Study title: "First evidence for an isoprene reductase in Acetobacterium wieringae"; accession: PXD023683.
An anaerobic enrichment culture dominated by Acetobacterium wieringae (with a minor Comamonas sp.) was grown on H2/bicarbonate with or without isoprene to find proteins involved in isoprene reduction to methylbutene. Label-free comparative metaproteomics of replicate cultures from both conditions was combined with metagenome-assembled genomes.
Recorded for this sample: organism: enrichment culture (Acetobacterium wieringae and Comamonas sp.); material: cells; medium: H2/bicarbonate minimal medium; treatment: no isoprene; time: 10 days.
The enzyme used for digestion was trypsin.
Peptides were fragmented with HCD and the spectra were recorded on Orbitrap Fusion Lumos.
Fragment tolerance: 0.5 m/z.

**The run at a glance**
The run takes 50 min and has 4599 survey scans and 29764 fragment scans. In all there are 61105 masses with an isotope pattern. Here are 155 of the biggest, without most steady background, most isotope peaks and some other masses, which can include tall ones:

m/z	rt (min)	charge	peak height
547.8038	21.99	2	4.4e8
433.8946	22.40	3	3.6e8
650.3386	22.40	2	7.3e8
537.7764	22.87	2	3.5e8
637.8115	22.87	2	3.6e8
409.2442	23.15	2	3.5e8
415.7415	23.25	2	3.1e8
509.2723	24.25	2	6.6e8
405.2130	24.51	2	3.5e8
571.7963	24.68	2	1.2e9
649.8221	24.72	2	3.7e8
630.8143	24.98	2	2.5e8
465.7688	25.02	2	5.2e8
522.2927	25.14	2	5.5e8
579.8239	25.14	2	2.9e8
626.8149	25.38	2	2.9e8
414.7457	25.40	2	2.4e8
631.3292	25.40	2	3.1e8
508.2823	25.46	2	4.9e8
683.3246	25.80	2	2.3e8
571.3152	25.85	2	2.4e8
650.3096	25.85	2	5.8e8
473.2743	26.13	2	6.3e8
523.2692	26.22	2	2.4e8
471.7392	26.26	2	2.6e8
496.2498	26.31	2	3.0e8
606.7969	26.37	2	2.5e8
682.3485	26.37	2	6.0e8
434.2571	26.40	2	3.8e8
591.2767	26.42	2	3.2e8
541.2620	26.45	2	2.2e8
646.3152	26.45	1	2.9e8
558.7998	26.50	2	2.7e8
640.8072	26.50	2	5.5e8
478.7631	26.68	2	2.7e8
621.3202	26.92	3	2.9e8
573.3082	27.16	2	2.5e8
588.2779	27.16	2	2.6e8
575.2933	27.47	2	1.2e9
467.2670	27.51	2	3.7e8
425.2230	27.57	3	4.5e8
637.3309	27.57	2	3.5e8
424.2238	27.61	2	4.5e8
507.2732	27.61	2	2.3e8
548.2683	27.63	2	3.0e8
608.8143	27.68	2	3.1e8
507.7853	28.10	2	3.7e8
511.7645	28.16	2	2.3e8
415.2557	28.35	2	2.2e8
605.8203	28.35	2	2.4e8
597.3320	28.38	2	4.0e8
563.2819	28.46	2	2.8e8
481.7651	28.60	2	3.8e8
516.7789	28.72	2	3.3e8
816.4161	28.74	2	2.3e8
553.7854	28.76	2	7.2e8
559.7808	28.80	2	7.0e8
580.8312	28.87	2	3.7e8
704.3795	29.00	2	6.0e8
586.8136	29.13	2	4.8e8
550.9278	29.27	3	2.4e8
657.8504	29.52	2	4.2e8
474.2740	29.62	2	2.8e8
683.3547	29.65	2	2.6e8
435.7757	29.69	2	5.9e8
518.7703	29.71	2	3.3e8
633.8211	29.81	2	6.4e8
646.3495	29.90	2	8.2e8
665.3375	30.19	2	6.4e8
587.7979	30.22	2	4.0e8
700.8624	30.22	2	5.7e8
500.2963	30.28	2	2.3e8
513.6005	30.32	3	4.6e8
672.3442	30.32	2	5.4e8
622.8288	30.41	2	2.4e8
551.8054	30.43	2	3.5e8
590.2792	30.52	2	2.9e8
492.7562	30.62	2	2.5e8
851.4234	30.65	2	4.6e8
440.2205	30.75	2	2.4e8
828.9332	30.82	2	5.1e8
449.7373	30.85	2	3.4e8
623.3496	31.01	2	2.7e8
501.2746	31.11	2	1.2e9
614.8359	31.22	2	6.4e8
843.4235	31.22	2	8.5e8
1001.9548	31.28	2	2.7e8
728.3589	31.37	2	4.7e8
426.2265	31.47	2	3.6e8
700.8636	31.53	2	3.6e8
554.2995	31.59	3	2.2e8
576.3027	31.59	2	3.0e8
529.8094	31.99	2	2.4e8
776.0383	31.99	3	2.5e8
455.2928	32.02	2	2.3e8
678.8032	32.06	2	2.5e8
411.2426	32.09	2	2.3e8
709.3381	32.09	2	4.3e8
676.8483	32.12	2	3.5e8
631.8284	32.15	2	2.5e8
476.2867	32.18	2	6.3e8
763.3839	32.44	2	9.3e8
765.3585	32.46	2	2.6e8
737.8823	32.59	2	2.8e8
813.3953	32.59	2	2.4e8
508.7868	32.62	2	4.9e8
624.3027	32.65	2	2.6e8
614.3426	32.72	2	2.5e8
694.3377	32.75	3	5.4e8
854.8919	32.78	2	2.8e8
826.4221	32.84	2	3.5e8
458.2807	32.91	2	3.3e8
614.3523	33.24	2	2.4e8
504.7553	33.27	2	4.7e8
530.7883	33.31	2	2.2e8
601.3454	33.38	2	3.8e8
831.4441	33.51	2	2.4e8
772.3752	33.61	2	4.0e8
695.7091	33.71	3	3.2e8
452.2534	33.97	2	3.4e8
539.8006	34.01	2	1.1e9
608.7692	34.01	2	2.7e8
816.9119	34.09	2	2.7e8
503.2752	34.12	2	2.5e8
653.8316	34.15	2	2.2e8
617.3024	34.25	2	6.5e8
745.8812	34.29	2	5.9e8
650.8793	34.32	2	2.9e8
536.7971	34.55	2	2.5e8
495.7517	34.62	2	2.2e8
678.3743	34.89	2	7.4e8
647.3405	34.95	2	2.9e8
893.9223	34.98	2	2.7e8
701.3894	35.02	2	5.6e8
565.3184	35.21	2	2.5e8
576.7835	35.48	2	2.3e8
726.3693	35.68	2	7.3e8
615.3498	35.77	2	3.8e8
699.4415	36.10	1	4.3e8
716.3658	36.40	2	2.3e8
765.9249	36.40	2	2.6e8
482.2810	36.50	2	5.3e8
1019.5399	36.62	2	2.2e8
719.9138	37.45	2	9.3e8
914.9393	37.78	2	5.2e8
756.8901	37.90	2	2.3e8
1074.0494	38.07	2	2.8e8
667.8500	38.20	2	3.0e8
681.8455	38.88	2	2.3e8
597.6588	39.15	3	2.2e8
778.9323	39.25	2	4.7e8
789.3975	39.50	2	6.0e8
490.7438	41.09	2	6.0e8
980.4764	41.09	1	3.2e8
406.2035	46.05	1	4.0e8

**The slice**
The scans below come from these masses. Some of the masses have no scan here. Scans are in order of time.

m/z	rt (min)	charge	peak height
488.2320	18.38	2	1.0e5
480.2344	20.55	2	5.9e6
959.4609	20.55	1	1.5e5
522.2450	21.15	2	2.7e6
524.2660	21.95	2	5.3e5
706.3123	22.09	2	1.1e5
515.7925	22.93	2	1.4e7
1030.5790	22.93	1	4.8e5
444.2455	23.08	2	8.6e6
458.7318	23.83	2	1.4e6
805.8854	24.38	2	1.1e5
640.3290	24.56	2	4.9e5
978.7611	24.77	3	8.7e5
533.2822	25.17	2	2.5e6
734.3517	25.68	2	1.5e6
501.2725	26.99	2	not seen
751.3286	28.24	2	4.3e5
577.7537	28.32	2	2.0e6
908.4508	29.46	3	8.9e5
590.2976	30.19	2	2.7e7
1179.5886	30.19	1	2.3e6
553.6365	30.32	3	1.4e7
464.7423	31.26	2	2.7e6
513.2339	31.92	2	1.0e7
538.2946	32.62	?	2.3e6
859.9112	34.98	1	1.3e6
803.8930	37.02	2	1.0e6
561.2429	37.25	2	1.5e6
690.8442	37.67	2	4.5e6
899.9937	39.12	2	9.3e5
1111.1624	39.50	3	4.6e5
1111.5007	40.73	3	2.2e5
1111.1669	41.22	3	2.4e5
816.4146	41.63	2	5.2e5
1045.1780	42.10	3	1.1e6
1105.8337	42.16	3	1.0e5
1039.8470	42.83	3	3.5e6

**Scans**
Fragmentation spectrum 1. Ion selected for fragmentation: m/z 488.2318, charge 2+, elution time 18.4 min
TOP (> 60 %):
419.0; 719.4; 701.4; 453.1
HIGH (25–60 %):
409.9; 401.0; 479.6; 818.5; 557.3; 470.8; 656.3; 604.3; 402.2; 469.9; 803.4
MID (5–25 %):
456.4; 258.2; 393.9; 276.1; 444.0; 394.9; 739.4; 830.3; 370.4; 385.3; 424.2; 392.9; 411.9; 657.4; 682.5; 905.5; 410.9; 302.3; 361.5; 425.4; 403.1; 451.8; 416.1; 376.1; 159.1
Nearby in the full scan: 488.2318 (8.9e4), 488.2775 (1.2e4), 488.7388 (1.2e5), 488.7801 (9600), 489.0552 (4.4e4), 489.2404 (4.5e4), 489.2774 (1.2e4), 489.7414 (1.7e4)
Ranking:
1. ATM(+15.99)VGDHTK: almost certain
Fragment matches: b3-H2O (302.3), y3 (385.3), y8^2+ (453.1), precursor-H2O^2+ (479.6), y5 (557.3), y6 (656.3), y6 iso1 (657.4), y7 (803.4)

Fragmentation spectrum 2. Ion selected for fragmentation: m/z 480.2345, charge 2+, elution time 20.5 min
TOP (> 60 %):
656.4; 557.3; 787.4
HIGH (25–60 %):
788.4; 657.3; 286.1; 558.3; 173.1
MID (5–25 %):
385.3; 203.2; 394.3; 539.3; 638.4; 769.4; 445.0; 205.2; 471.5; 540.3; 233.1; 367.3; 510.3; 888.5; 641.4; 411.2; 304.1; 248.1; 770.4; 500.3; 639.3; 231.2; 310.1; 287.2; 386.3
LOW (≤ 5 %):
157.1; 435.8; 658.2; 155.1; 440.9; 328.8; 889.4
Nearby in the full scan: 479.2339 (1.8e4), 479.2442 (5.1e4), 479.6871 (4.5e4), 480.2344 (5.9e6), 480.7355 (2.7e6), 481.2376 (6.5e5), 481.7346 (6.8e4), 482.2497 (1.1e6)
Compared with scan 1, this peptide measures about 15.99 Da lighter. The peaks in common include that scan's y5 and y6. Shifted by that mass, divided by the ion's charge: that scan's y7 to 787.4, y8^2+ to 445.0.
Ranking:
1. ATMVGDHTK: almost certain
Fragment matches: b2-H2O (155.1), b2 (173.1), y2-NH3 (231.2), y2 (248.1), b3-H2O (286.1), b3 (304.1), y6^2+ (328.8), y3-H2O (367.3), y3 or b4-H2O (385.3), y7^2+ (394.3), y8-H2O^2+ (435.8), y8^2+ (445.0), precursor-H2O^2+ (471.5), y4 (500.3), y5-H2O (539.3), y5 (557.3), y5 iso1 (558.3), y6-H2O (638.4), y6 (656.4), y6 iso1 (657.3), y7-H2O (769.4), y7 (787.4), y7 iso1 (788.4), y8 (888.5), y8 iso1 (889.4)

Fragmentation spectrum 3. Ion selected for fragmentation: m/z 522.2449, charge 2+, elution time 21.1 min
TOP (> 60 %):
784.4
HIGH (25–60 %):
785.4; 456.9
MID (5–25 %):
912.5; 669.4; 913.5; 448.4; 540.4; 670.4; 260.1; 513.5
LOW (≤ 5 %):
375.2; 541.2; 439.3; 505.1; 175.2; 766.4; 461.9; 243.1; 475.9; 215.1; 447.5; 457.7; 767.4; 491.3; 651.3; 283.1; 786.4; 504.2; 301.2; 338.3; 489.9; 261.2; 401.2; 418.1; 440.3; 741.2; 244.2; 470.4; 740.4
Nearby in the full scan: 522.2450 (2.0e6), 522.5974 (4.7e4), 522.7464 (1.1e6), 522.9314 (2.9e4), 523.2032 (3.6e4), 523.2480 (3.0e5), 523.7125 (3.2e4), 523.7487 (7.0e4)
Ranking:
1. MKDETTYR: almost certain
Fragment matches: y1 (175.2), b2-NH3 (243.1), b2 (260.1), y2 (338.3), b3 (375.2), y3 (439.3), y7^2+ (456.9), precursor-H2O^2+ (513.5), y4 (540.4), y4 iso1 (541.2), y5 (669.4), y5 iso1 (670.4), y6-H2O (766.4), y6 (784.4), y6 iso1 (785.4), y7 (912.5), y7 iso1 (913.5)

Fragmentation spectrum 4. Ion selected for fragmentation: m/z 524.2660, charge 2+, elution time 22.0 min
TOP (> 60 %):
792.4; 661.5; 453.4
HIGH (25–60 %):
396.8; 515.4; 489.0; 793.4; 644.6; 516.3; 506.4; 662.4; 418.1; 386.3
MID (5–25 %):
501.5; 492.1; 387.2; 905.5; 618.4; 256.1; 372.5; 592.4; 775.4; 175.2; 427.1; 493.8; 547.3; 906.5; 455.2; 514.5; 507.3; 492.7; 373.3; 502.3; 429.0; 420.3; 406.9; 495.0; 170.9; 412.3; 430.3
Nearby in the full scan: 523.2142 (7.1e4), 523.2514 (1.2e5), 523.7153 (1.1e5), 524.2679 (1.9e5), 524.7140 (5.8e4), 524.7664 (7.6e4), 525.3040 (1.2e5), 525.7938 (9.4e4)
Ranking:
1. AAIMNEKDR: almost certain
Fragment matches: y1 (175.2), b3 (256.1), y6^2+ (396.8), y3 (418.1), y7^2+ (453.4), y8^2+ (489.0), b5 (501.5), precursor-H2O^2+ (515.4), y4 (547.3), y5 (661.5), y5 iso1 (662.4), y6-NH3 (775.4), y6 (792.4), y6 iso1 (793.4), y7 (905.5)

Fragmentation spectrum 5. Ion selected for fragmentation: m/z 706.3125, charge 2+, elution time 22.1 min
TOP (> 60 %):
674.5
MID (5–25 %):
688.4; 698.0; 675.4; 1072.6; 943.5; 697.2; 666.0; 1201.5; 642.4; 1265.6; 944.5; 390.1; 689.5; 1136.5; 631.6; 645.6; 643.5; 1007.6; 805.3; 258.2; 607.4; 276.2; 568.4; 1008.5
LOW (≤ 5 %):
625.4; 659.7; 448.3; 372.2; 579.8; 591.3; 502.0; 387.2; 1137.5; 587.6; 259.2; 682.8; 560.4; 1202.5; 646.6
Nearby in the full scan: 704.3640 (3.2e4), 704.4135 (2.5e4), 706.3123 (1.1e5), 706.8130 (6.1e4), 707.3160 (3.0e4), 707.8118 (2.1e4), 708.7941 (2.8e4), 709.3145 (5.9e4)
Ranking:
1. RIEM(+15.99)QMSDEEK: more likely than not
2. RIEMQM(+15.99)SDEEK: less likely
These differ only in where the modification sits.
Fragment matches, assuming the first: y2-H2O (258.2), y2 (276.2), y3-H2O (387.2), y5 (607.4), b5 (674.5), b5 iso1 (675.4), precursor-H2O^2+ (697.2), b6 (805.3), b8 (1007.6), b9 (1136.5), b9 iso1 (1137.5), b10 (1265.6)

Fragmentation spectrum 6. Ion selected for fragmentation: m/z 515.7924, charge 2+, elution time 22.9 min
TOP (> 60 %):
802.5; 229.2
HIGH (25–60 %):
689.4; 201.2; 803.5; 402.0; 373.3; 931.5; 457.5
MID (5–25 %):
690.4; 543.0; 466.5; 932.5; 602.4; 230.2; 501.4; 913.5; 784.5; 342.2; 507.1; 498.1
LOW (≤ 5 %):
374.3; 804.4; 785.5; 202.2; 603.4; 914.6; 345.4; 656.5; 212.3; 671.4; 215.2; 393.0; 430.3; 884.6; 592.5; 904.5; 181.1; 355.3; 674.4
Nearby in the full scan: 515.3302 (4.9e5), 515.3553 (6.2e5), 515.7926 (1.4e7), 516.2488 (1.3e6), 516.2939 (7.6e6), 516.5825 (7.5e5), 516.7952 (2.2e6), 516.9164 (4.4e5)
Ranking:
1. VELSTKPEK: almost certain
Fragment matches: a2 (201.2), b2 (229.2), b3 (342.2), y6^2+ (345.4), y3-H2O (355.3), y3 (373.3), y3 iso1 (374.3), y7^2+ (402.0), y8-H2O^2+ (457.5), y8^2+ (466.5), y4 (501.4), y5 (602.4), y5 iso1 (603.4), y6-H2O (671.4), y6 (689.4), y6 iso1 (690.4), y7-H2O (784.5), y7 (802.5), y7 iso1 (803.5), b8 (884.6), y8-H2O (913.5), y8 (931.5), y8 iso1 (932.5)

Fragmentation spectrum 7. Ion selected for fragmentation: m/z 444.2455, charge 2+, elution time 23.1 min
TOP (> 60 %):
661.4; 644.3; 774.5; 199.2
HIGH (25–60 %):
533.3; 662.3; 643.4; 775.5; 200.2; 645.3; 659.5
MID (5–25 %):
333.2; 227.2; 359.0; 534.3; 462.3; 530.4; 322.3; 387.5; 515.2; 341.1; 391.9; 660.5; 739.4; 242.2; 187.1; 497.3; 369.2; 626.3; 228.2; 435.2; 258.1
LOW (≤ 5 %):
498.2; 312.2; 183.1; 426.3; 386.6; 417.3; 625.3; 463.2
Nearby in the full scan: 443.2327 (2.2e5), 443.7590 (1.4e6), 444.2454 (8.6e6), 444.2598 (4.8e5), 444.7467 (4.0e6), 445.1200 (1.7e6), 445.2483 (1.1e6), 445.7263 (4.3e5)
Ranking:
1. ILQAEGEK: highly likely
Fragment matches: a2 (199.2), b2 (227.2), y6-H2O^2+ (322.3), y3 (333.2), b4 (426.3), precursor-H2O^2+ (435.2), y4 (462.3), y4 iso1 (463.2), y5-H2O (515.2), y5 (533.3), y5 iso1 (534.3), y6-NH3 (644.3), y6-NH3 iso1 (645.3), y6 (661.4), y6 iso1 (662.3), y7 (774.5), y7 iso1 (775.5)

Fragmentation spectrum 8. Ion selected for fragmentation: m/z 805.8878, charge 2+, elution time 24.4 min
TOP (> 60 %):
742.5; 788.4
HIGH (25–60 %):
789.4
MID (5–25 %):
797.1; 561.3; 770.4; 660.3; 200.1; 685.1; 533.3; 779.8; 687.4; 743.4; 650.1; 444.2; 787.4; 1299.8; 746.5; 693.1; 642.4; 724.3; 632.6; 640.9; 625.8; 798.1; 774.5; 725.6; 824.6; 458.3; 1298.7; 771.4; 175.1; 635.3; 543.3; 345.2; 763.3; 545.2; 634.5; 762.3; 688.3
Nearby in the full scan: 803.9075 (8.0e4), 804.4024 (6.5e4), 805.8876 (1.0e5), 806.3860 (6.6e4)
Ranking:
1. INDSYGHHGGDAVLR: more likely than not
Fragment matches: y1 (175.1), a2 (200.1), y4 (458.3), b6 (650.1), y7 (687.4), y7 iso1 (688.3), b7-NH3 (770.4), b7-NH3 iso1 (771.4), b7 (787.4), precursor-H2O^2+ (797.1), y8 (824.6)

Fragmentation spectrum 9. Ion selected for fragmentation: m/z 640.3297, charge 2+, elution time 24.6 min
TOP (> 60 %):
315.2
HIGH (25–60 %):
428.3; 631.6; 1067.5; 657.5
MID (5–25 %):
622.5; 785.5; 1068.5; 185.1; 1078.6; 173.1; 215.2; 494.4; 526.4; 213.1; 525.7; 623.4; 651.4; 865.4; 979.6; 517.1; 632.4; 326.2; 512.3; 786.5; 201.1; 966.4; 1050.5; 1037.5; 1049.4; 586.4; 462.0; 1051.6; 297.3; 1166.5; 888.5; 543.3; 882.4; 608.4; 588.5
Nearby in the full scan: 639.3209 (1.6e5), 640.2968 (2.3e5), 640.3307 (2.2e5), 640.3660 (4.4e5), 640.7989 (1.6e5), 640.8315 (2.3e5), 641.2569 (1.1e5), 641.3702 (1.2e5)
Ranking:
1. NDAGHQALINAR: almost certain
Fragment matches: b2-NH3 (213.1), y8^2+ (462.0), y5 (586.4), precursor-H2O^2+ (631.6), y6 (657.5), y7 (785.5), y7 iso1 (786.5), y9 (979.6), y10 (1050.5), y10 iso1 (1051.6)

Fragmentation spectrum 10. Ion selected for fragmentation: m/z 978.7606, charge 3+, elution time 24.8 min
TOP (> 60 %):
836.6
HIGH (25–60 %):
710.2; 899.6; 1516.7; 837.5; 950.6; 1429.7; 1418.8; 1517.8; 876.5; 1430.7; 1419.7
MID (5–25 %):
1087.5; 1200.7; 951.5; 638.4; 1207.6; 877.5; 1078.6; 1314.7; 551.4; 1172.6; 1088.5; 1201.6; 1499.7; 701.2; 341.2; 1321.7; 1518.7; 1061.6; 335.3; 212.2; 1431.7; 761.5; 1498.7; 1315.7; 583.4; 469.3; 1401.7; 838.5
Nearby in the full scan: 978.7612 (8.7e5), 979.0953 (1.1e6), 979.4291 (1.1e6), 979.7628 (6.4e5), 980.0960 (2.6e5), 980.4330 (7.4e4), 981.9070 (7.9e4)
Ranking:
1. MDEQTRDPNLNDSPNEQNPTSSESTK: almost certain
Fragment matches: y3 (335.3), y5 (551.4), y6 (638.4), y13^2+ (710.2), b6 (761.5), y8 (836.6), y8 iso1 (837.5), b7 (876.5), b7 iso1 (877.5), y9 (950.6), y9 iso1 (951.5), y10-NH3 (1061.6), y10 (1078.6), b9 (1087.5), b9 iso1 (1088.5), a10 (1172.6), b10 (1200.7), b10 iso1 (1201.6), y11 (1207.6), b11 (1314.7), b11 iso1 (1315.7), y12 (1321.7), a12 or y13-NH3 (1401.7), y13 (1418.8), y13 iso1 (1419.7), b12 (1429.7), b12 iso1 (1430.7), b13-H2O (1498.7), b13 (1516.7), b13 iso1 (1517.8)

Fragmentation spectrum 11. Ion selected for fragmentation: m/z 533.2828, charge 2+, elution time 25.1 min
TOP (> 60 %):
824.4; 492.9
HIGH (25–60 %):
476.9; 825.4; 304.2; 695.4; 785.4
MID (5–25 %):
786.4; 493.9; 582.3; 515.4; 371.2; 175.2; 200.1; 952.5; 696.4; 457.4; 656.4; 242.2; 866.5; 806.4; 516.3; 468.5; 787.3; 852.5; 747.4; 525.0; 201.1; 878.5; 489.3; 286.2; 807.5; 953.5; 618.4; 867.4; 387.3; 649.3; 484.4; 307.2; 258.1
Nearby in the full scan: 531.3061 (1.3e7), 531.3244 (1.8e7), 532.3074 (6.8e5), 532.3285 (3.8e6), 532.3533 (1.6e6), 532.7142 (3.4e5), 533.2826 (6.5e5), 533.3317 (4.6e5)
Ranking:
1. IKELYDER: almost certain
Fragment matches: y1 (175.2), b2 (242.2), y2-H2O (286.2), y2 (304.2), b3 (371.2), y7^2+ (476.9), b4 (484.4), y4 (582.3), y5 (695.4), y5 iso1 (696.4), y6-H2O (806.4), y6 (824.4), y6 iso1 (825.4), y7 (952.5), y7 iso1 (953.5)

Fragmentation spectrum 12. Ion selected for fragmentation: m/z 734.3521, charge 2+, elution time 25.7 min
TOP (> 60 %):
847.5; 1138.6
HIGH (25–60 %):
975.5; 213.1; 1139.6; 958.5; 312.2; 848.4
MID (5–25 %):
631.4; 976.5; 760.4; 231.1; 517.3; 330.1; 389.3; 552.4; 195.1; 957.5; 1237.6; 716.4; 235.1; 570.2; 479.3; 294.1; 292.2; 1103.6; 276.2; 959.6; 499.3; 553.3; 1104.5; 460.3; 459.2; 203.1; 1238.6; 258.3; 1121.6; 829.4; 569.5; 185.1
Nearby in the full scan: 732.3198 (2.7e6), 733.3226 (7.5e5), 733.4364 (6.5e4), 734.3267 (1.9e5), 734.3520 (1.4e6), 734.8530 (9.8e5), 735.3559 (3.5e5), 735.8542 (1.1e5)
Ranking:
1. ETVYQSENGAIEK: almost certain
Fragment matches: a2 (203.1), b2-H2O (213.1), b2 (231.1), y2-H2O (258.3), y2 (276.2), b3-H2O (312.2), b3 (330.1), y3 (389.3), y4 (460.3), y9-H2O^2+ (479.3), y5-H2O (499.3), y5 (517.3), y10^2+ (569.5), y6 (631.4), y7 (760.4), y8-H2O (829.4), y8 (847.5), y8 iso1 (848.4), y9-H2O (957.5), y9-NH3 (958.5), y9-NH3 iso1 (959.6), y9 (975.5), y9 iso1 (976.5), y10-NH3 (1121.6), y10 (1138.6), y10 iso1 (1139.6), y11 (1237.6), y11 iso1 (1238.6)

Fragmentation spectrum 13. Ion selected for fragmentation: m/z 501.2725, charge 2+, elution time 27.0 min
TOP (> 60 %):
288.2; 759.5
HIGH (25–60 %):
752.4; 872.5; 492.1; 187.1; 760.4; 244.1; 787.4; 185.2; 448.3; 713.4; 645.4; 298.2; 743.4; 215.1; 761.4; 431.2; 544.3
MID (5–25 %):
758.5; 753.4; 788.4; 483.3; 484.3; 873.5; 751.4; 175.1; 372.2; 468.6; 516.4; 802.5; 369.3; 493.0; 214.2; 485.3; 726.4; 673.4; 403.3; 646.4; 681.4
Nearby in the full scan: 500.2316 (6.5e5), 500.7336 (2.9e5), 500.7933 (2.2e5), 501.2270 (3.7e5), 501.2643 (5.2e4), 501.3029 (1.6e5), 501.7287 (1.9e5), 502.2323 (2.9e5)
Ranking:
1. KDIQEVNR: almost certain
Fragment matches: y1 (175.1), b2 (244.1), b4 (485.3), precursor-H2O^2+ (492.1), y5 (645.4), y5 iso1 (646.4), b6 (713.4), y6 (758.5), y7 (873.5)

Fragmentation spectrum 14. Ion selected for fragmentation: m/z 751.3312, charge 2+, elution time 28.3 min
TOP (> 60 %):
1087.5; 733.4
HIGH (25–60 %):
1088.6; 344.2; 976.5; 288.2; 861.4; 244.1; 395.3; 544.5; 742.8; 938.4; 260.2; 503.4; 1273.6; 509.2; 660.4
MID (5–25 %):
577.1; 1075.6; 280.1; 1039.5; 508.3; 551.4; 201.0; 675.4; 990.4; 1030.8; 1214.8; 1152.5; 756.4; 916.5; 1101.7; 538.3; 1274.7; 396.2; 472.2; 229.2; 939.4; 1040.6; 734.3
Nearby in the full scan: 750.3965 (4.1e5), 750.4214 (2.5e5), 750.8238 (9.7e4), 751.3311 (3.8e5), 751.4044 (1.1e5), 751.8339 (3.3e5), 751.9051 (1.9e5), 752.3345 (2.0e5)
Ranking:
1. VEDAPEWGDQEAR: almost certain
Fragment matches: a2 (201.0), b2 (229.2), b3 (344.2), y4 (503.4), y9^2+ (544.5), y6 (675.4), y7 (861.4), y8 (990.4), y9 (1087.5), y9 iso1 (1088.6), y11 (1273.6), y11 iso1 (1274.7)

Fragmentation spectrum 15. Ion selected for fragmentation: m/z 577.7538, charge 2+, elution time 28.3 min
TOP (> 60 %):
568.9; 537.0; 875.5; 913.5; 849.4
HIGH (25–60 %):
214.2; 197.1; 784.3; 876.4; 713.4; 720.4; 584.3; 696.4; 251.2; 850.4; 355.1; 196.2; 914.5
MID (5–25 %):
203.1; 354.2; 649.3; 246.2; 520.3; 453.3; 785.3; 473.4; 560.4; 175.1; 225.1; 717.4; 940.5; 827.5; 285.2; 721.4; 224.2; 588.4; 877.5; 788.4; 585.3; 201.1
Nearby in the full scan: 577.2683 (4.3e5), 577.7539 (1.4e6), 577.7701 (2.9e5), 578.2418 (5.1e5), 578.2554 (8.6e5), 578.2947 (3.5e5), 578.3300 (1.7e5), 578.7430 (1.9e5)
Ranking:
1. QIEAEMM(+15.99)MR: about even
2. QIEAEMMM(+15.99)R: less likely
3. QIEAEM(+15.99)MMR: less likely
These differ only in where the modification sits.
Fragment matches, assuming the first: y1 (175.1), a2 (214.2), b2-H2O (224.2), b2-NH3 (225.1), b3-NH3 (354.2), y3 (453.3), precursor-H2O^2+ (568.9), y4 (584.3), y4 iso1 (585.3), y5 (713.4), y6 (784.3), y6 iso1 (785.3), b7 (849.4), b7 iso1 (850.4), y7 (913.5), y7 iso1 (914.5)

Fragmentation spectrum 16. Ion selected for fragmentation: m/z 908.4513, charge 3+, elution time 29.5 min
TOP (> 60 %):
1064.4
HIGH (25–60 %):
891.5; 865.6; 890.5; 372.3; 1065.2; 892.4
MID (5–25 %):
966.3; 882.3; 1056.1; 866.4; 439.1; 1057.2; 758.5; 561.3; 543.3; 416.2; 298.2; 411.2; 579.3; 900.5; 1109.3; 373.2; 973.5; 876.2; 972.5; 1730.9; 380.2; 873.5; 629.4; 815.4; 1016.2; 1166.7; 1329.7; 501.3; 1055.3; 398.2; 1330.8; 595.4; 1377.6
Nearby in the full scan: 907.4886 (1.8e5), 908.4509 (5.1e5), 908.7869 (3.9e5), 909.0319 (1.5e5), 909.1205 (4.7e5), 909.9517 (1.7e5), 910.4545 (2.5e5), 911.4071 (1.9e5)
Ranking:
1. SGSTTYPVTVTDNAGNSVTIEKEPQK: highly likely
Fragment matches: y3 (372.3), b5-H2O (416.2), y4 (501.3), b6-H2O (579.3), y5 (629.4), y6 (758.5), y15^2+ (815.4), y16^2+ (865.6), y18^2+ (966.3), y8 (972.5), y20-H2O^2+ (1055.3), y20^2+ (1064.4), y12 (1329.7), y12 iso1 (1330.8), y16 (1730.9)

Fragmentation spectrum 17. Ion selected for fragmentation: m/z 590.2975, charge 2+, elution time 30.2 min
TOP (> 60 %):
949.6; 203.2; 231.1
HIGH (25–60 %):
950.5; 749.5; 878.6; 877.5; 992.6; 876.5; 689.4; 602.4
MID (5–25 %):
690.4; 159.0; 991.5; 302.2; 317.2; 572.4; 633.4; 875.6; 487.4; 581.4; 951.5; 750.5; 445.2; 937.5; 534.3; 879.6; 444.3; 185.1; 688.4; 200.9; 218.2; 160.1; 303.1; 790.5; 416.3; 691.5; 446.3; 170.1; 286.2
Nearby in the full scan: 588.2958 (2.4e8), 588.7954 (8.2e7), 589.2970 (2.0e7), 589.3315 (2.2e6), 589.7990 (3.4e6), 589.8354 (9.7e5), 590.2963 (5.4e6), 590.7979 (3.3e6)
Ranking:
1. TEAEFDAVVAK: almost certain
Fragment matches: a2 (203.2), y2 (218.2), b2 (231.1), b3 (302.2), y3 (317.2), y4 (416.3), y5 (487.4), precursor-H2O^2+ (581.4), y6 (602.4), y7 (749.5), y7 iso1 (750.5), y8 (878.6), y8 iso1 (879.6), y9 (949.6), y9 iso1 (950.5)

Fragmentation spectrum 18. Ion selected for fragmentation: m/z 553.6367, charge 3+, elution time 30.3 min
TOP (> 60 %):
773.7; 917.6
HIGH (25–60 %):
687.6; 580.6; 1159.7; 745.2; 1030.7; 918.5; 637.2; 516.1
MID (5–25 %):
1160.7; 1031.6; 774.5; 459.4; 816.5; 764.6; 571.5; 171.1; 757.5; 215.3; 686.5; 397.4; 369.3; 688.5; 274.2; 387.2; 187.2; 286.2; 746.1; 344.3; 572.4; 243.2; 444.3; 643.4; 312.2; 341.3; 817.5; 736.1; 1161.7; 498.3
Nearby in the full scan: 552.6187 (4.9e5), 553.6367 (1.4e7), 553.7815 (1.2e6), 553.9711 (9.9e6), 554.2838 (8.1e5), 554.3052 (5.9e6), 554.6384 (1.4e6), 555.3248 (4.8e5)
Ranking:
1. LGDTIEITESRPLSK: almost certain
Fragment matches: b2 (171.1), b3 (286.2), y6^2+ or y9^3+ (344.3), b4-H2O (369.3), b4 (387.2), y4 (444.3), y8^2+ (459.4), y9^2+ or y14^3+ (516.1), y10-H2O^2+ (571.5), y10^2+ (580.6), y11^2+ (637.2), y12^2+ or y6 (687.6), y13-H2O^2+ (736.1), y13^2+ (745.2), y14-H2O^2+ (764.6), y14^2+ (773.7), y7 (816.5), y7 iso1 (817.5), y8 (917.6), y8 iso1 (918.5), y9 (1030.7), y9 iso1 (1031.6), y10 (1159.7), y10 iso1 (1160.7)

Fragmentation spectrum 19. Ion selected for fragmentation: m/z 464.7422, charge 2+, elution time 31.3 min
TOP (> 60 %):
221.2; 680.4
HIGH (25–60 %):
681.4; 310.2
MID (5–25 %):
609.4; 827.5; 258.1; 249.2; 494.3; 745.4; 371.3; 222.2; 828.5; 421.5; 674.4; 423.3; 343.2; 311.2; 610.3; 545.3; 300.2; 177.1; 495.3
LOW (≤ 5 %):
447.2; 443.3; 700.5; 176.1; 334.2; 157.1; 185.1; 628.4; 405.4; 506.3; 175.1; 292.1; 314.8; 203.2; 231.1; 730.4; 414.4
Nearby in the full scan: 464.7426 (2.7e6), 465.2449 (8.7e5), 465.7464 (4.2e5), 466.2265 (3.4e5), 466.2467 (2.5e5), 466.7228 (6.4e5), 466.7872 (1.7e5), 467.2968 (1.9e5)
Ranking:
1. TFADALYK: almost certain
Fragment matches: a2 (221.2), b2-H2O (231.1), b2 (249.2), y2 (310.2), y7^2+ (414.4), y3 (423.3), y4 (494.3), y4 iso1 (495.3), b5 (506.3), y5 (609.4), y5 iso1 (610.3), y6 (680.4), y6 iso1 (681.4), y7 (827.5), y7 iso1 (828.5)

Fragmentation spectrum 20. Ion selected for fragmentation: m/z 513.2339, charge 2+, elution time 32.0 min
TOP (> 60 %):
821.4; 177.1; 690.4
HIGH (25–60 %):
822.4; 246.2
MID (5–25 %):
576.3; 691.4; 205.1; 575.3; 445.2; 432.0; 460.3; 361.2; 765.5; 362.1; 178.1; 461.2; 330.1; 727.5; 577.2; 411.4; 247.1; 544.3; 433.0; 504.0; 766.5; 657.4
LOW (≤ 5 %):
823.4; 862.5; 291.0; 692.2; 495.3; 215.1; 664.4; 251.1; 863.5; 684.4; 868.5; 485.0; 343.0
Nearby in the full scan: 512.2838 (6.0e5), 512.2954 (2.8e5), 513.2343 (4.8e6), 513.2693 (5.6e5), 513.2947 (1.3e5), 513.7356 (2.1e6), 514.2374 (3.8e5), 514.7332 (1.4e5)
Ranking:
1. GFMDDVDVK: almost certain
Fragment matches: a2 (177.1), b2 (205.1), y2 (246.2), y3 (361.2), y7^2+ (411.4), y4 (460.3), y5 (575.3), y6 (690.4), y6 iso1 (691.4), y7 (821.4), y7 iso1 (822.4)

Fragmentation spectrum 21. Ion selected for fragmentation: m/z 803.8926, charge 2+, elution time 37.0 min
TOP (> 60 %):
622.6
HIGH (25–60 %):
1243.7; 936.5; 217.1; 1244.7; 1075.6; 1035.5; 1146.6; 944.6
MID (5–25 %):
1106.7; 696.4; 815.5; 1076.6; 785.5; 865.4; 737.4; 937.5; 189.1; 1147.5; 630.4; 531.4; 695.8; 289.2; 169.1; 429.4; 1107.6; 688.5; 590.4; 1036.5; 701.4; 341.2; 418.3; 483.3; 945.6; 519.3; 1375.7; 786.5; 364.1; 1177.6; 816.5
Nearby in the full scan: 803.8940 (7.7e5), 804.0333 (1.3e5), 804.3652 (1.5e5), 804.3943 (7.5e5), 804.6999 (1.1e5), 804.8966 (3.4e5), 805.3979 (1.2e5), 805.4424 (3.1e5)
Ranking:
1. SEFPAMENAVLEAAK: almost certain
Fragment matches: a2 (189.1), b2 (217.1), y3 (289.2), b3 (364.1), y4 (418.3), y5 (531.4), y12^2+ (622.6), y6 (630.4), y13^2+ (695.8), y7 (701.4), y8 (815.5), y8 iso1 (816.5), y9 (944.6), y9 iso1 (945.6), y10 (1075.6), y11 (1146.6), y11 iso1 (1147.5), y12 (1243.7), y12 iso1 (1244.7)

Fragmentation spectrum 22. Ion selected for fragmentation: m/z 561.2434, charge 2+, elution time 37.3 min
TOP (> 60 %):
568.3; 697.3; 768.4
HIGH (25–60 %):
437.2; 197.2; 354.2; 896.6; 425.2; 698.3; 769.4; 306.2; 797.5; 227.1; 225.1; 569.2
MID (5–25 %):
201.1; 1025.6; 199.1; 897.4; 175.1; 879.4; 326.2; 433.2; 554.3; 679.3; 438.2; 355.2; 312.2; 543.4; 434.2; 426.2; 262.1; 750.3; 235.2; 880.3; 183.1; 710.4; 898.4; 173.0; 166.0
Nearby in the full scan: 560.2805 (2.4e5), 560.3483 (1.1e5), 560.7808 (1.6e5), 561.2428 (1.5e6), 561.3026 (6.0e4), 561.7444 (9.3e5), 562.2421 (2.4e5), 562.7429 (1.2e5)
Ranking:
1. (-17.03)-QIEAEMMMR: almost certain
Fragment matches: y1 (175.1), a2 (197.2), b2 (225.1), y2 (306.2), a3 (326.2), b3 (354.2), b3 iso1 (355.2), b4 (425.2), b4 iso1 (426.2), y3 (437.2), y3 iso1 (438.2), b5 (554.3), y4 (568.3), y4 iso1 (569.2), y5-H2O (679.3), y5 (697.3), y5 iso1 (698.3), y6-H2O (750.3), y6 (768.4), y6 iso1 (769.4), y7-H2O (879.4), y7 (897.4), y7 iso1 (898.4)

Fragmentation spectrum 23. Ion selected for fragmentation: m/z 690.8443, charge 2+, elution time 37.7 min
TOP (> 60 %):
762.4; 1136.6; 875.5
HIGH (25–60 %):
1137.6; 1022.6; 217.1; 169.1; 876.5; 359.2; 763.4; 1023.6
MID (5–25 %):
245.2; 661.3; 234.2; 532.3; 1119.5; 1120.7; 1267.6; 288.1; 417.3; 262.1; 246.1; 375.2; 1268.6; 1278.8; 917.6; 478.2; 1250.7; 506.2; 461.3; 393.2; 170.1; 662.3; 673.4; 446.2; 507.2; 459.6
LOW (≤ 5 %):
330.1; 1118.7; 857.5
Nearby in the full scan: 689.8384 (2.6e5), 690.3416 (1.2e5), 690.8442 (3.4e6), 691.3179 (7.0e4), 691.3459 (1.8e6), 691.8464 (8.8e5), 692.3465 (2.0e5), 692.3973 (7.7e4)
Ranking:
1. LMNFLTEDEIR: about even
2. LMNFLTEDELR: about even
I/L variants: identical fragment masses.
Fragment matches, assuming the first: a2 (217.1), b2 (245.2), y2 (288.1), b3 (359.2), y3 (417.3), a4 (478.2), b4 (506.2), y4 (532.3), y5 (661.3), y5 iso1 (662.3), y6 (762.4), y6 iso1 (763.4), y7-H2O (857.5), y7 (875.5), y7 iso1 (876.5), y8 (1022.6), y8 iso1 (1023.6), y9-H2O (1118.7), y9-NH3 (1119.5), y9 (1136.6), y9 iso1 (1137.6), y10-NH3 (1250.7), y10 (1267.6), y10 iso1 (1268.6)

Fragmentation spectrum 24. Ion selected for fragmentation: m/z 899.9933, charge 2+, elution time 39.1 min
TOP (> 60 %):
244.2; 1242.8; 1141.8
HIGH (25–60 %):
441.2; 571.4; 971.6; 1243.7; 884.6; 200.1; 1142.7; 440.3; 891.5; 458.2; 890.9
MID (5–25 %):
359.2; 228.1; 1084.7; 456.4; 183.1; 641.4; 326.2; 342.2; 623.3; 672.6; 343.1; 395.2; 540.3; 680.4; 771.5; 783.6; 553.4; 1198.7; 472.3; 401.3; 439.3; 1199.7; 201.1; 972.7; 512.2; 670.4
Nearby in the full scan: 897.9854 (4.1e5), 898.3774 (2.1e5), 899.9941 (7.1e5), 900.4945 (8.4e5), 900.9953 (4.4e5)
Ranking:
1. QVDDVTGLSTLVVIDPK: almost certain
Fragment matches: a2 (200.1), b2 (228.1), y2 (244.2), b3-NH3 (326.2), y3-NH3 (342.2), b3 (343.1), y3 (359.2), b4-H2O (440.3), b4-NH3 (441.2), b4 (458.2), y4 (472.3), b5-NH3 (540.3), y5-H2O (553.4), y5 (571.4), b6-NH3 (641.4), y6 (670.4), y7 (783.6), y8 (884.6), precursor-H2O^2+ (890.9), y9 (971.6), y9 iso1 (972.7), y10 (1084.7), y11 (1141.8), y11 iso1 (1142.7), y12 (1242.8), y12 iso1 (1243.7)

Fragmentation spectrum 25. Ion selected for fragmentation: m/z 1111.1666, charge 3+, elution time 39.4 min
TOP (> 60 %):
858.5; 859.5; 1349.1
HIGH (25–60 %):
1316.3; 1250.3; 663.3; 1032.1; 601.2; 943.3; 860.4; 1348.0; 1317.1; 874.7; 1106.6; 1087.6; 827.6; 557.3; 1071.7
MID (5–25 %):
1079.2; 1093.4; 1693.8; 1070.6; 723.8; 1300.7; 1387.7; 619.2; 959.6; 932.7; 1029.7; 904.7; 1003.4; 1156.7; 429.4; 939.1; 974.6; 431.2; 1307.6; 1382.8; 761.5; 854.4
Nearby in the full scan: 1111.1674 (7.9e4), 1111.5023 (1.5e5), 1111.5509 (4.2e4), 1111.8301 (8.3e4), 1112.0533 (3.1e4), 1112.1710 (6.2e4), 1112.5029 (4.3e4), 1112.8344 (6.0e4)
Ranking:
1. EFGDTSPVGMTFGELASM(+15.99)TGGGVQTPGFMGHGR: highly likely
Fragment matches: b4-H2O (431.2), y5 (557.3), b6-H2O (619.2), y7 (761.5), y8 (858.5), y8 iso1 (859.5), y19^2+ (939.1), y9 (959.6), b10-H2O or y20^2+ (1003.4), y21^2+ (1032.1), y10-NH3 (1070.6), y10 (1087.6), y25^2+ (1250.3), y13 (1300.7), y27^2+ (1348.0), y28-H2O^2+ (1382.8)

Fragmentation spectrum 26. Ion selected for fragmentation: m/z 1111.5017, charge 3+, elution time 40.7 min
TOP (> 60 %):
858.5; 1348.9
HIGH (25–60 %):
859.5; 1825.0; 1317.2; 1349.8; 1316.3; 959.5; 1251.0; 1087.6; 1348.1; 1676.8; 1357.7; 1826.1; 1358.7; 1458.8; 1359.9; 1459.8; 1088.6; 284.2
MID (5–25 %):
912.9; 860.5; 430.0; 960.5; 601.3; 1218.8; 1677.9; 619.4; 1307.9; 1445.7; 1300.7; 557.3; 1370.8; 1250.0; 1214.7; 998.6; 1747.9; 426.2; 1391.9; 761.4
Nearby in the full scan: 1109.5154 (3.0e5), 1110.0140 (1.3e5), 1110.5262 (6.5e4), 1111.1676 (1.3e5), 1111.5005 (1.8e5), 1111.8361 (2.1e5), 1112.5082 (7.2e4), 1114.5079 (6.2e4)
Ranking:
1. EFGDTSPVGM(+15.99)TFGELASMTGGGVQTPGFMGHGR at M+1: more likely than not
2. EFGDTSPVGMTFGELASM(+15.99)TGGGVQTPGFMGHGR at M+1: less likely
These differ only in where the modification sits.
Fragment matches, assuming the first: y4 (426.2), y8^2+ (430.0), y5 (557.3), y7 (761.4), y8 (858.5), y8 iso1 (859.5), y9 (959.5), y9 iso1 (960.5), y10 (1087.6), y10 iso1 (1088.6), y25^2+ (1250.0), y13 (1300.7), y27^2+ (1348.1), y14 (1357.7), y14 iso1 (1358.7), y28^2+ (1391.9), y15 (1458.8), y15 iso1 (1459.8), y17 (1676.8), y17 iso1 (1677.9), y18 (1747.9)

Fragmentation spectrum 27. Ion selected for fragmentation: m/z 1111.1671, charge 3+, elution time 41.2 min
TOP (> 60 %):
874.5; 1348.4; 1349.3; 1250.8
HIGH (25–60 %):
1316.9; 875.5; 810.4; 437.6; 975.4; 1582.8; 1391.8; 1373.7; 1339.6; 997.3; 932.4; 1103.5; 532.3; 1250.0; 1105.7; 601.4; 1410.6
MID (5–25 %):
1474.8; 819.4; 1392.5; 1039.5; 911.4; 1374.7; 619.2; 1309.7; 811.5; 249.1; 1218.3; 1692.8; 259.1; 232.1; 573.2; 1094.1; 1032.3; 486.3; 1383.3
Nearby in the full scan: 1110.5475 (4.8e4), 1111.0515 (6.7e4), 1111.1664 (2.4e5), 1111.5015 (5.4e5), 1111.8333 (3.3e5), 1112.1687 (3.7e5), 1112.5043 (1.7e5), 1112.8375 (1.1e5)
Same precursor as scan 25, but 2 min later. A modification may sit on another residue here, which would move the fragments between the two sites. The peaks in common include that scan's y21^2+, y25^2+ and y27^2+.
Ranking:
1. EFGDTSPVGMTFGELASMTGGGVQTPGFM(+15.99)GHGR: highly likely
Fragment matches: y2 (232.1), a2 (249.1), b2-H2O (259.1), y8^2+ (437.6), b5-H2O (532.3), y5 (573.2), b6-H2O (619.2), y8 (874.5), y8 iso1 (875.5), y9 (975.4), y21^2+ (1032.3), y10 (1103.5), y25^2+ (1250.0), y27^2+ (1348.4), y14 (1373.7), y14 iso1 (1374.7), y28^2+ (1391.8), y15 (1474.8), y17 (1692.8)

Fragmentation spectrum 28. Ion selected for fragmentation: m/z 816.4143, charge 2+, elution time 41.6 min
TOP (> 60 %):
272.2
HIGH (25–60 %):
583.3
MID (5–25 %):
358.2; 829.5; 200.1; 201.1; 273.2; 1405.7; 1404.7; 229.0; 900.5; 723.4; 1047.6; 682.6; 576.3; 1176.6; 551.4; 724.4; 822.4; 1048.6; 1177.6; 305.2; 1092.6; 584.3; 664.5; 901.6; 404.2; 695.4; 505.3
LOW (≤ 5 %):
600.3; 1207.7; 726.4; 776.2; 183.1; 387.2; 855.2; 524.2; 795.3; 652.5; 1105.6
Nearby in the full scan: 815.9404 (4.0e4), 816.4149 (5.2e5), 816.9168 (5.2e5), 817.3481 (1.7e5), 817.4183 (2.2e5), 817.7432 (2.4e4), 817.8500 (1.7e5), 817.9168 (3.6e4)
Ranking:
1. NLPMEFAFVPVDPR: almost certain
Fragment matches: a2 (200.1), y2 (272.2), y3 (387.2), y9^2+ (524.2), y5 (583.3), y5 iso1 (584.3), y6-H2O (664.5), y7 (829.5), y8 (900.5), y8 iso1 (901.6), y9 (1047.6), y9 iso1 (1048.6), y10 (1176.6), y10 iso1 (1177.6), y12 (1404.7), y12 iso1 (1405.7)

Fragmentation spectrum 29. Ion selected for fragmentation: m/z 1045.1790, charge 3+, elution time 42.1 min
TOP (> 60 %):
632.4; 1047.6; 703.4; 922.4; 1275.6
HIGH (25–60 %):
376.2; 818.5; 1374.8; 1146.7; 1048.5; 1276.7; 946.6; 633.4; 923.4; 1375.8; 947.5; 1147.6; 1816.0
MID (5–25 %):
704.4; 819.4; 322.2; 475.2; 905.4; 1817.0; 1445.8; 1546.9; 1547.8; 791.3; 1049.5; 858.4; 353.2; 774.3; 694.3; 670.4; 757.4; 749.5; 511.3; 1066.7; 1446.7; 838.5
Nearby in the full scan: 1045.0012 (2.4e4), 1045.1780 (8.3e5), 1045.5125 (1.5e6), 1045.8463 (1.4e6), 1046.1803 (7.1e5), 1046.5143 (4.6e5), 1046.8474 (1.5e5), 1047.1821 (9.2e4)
Ranking:
1. DIM(+15.99)VSDNMPVLSPTATAVEVTQDAPNVFR: highly likely
Fragment matches: y2 (322.2), b3 (376.2), b4 (475.2), y5 (632.4), y5 iso1 (633.4), y6 (703.4), y6 iso1 (704.4), b7-NH3 or y14^2+ (774.3), b7 (791.3), y7 (818.5), y7 iso1 (819.4), b8-NH3 (905.4), b8 (922.4), b8 iso1 (923.4), y8 (946.6), y8 iso1 (947.5), y9 (1047.6), y9 iso1 (1048.5), y10 (1146.7), y10 iso1 (1147.6), y11 (1275.6), y11 iso1 (1276.7), y12 (1374.8), y12 iso1 (1375.8), y13 (1445.8), y13 iso1 (1446.7), y14 (1546.9), y14 iso1 (1547.8), y17 (1816.0), y17 iso1 (1817.0)

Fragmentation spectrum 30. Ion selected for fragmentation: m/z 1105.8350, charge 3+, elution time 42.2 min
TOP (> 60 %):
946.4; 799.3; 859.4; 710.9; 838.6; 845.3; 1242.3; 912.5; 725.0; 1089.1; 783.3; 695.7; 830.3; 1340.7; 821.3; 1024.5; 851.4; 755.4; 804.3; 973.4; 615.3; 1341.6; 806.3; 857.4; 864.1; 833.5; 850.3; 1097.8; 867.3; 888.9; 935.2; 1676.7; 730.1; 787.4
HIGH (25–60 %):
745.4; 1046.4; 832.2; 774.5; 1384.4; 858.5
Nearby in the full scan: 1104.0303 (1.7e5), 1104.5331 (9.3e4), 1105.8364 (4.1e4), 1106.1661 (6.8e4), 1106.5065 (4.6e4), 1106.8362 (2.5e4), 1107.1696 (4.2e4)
Against scan 27, the neutral mass is about 16.00 Da lighter. Shifted by that mass, divided by the ion's charge: scan 27's y17 to 1676.7, y21^2+ to 1024.5, y25^2+ to 1242.3.
Ranking:
1. EFGDTSPVGMTFGELASMTGGGVQTPGFMGHGR: about even
Fragment matches: b8 (833.5), b17^2+ (864.1), y21^2+ (1024.5), y22^2+ (1097.8), y25^2+ (1242.3), y17 (1676.7)

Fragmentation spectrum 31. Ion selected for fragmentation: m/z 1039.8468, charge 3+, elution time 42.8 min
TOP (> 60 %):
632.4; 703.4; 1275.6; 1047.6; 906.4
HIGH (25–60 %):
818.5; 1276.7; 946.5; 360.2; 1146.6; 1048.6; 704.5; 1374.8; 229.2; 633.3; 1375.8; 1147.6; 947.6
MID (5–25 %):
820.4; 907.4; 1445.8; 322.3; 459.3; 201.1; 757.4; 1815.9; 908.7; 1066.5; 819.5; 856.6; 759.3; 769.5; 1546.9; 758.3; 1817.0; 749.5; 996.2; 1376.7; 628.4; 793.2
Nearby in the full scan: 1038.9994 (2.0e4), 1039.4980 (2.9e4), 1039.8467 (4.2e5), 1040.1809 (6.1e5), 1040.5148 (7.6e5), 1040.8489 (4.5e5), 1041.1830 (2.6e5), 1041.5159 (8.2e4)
Against scan 29, the neutral mass is about 16.00 Da lighter. Recurring here: that scan's y8, y9, y10, y11, y12, y13, y14 and y17. Moved by the same mass: that scan's b3 to 360.2, b4 to 459.3, b8 to 906.4.
Ranking:
1. DIMVSDNMPVLSPTATAVEVTQDAPNVFR: almost certain
Fragment matches: a2 (201.1), b2 (229.2), y2 (322.3), b3 (360.2), b4 (459.3), y5 (632.4), y5 iso1 (633.3), y6 (703.4), y6 iso1 (704.5), b7-H2O (757.4), y7 (818.5), y7 iso1 (819.5), b8 (906.4), b8 iso1 (907.4), y17^2+ (908.7), y8 (946.5), y8 iso1 (947.6), y9 (1047.6), y9 iso1 (1048.6), y10 (1146.6), y10 iso1 (1147.6), y11 (1275.6), y11 iso1 (1276.7), y12 (1374.8), y12 iso1 (1375.8), y13 (1445.8), y14 (1546.9), y17 (1815.9), y17 iso1 (1817.0)

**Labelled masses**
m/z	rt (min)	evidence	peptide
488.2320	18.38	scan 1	ATM(+15.99)VGDHTK
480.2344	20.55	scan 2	ATMVGDHTK
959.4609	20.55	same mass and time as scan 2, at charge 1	ATMVGDHTK
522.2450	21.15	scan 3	MKDETTYR
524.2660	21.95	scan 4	AAIMNEKDR
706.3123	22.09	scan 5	RIEM(+15.99)QMSDEEK (site uncertain)
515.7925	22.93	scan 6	VELSTKPEK
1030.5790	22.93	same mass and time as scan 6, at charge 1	VELSTKPEK
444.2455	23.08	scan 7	ILQAEGEK
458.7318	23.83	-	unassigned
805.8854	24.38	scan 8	INDSYGHHGGDAVLR (uncertain)
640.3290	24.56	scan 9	NDAGHQALINAR
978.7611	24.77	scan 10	MDEQTRDPNLNDSPNEQNPTSSESTK
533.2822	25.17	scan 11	IKELYDER
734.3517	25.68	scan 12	ETVYQSENGAIEK
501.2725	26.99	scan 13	KDIQEVNR
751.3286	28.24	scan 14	VEDAPEWGDQEAR
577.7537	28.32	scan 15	QIEAEMM(+15.99)MR (site uncertain)
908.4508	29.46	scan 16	SGSTTYPVTVTDNAGNSVTIEKEPQK
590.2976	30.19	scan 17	TEAEFDAVVAK
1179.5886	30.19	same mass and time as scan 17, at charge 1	TEAEFDAVVAK
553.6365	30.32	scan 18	LGDTIEITESRPLSK
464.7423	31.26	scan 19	TFADALYK
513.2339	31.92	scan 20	GFMDDVDVK
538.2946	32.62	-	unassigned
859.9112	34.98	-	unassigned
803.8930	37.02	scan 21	SEFPAMENAVLEAAK
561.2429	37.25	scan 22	(-17.03)-QIEAEMMMR
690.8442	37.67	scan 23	LMNFLTEDEIR (I or L uncertain)
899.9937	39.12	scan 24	QVDDVTGLSTLVVIDPK
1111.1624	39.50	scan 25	EFGDTSPVGMTFGELASM(+15.99)TGGGVQTPGFMGHGR
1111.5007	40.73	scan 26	EFGDTSPVGM(+15.99)TFGELASMTGGGVQTPGFMGHGR at M+1 (site uncertain)
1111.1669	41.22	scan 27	EFGDTSPVGMTFGELASMTGGGVQTPGFM(+15.99)GHGR
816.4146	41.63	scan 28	NLPMEFAFVPVDPR
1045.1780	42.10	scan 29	DIM(+15.99)VSDNMPVLSPTATAVEVTQDAPNVFR
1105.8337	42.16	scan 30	EFGDTSPVGMTFGELASMTGGGVQTPGFMGHGR (uncertain)
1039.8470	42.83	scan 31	DIMVSDNMPVLSPTATAVEVTQDAPNVFR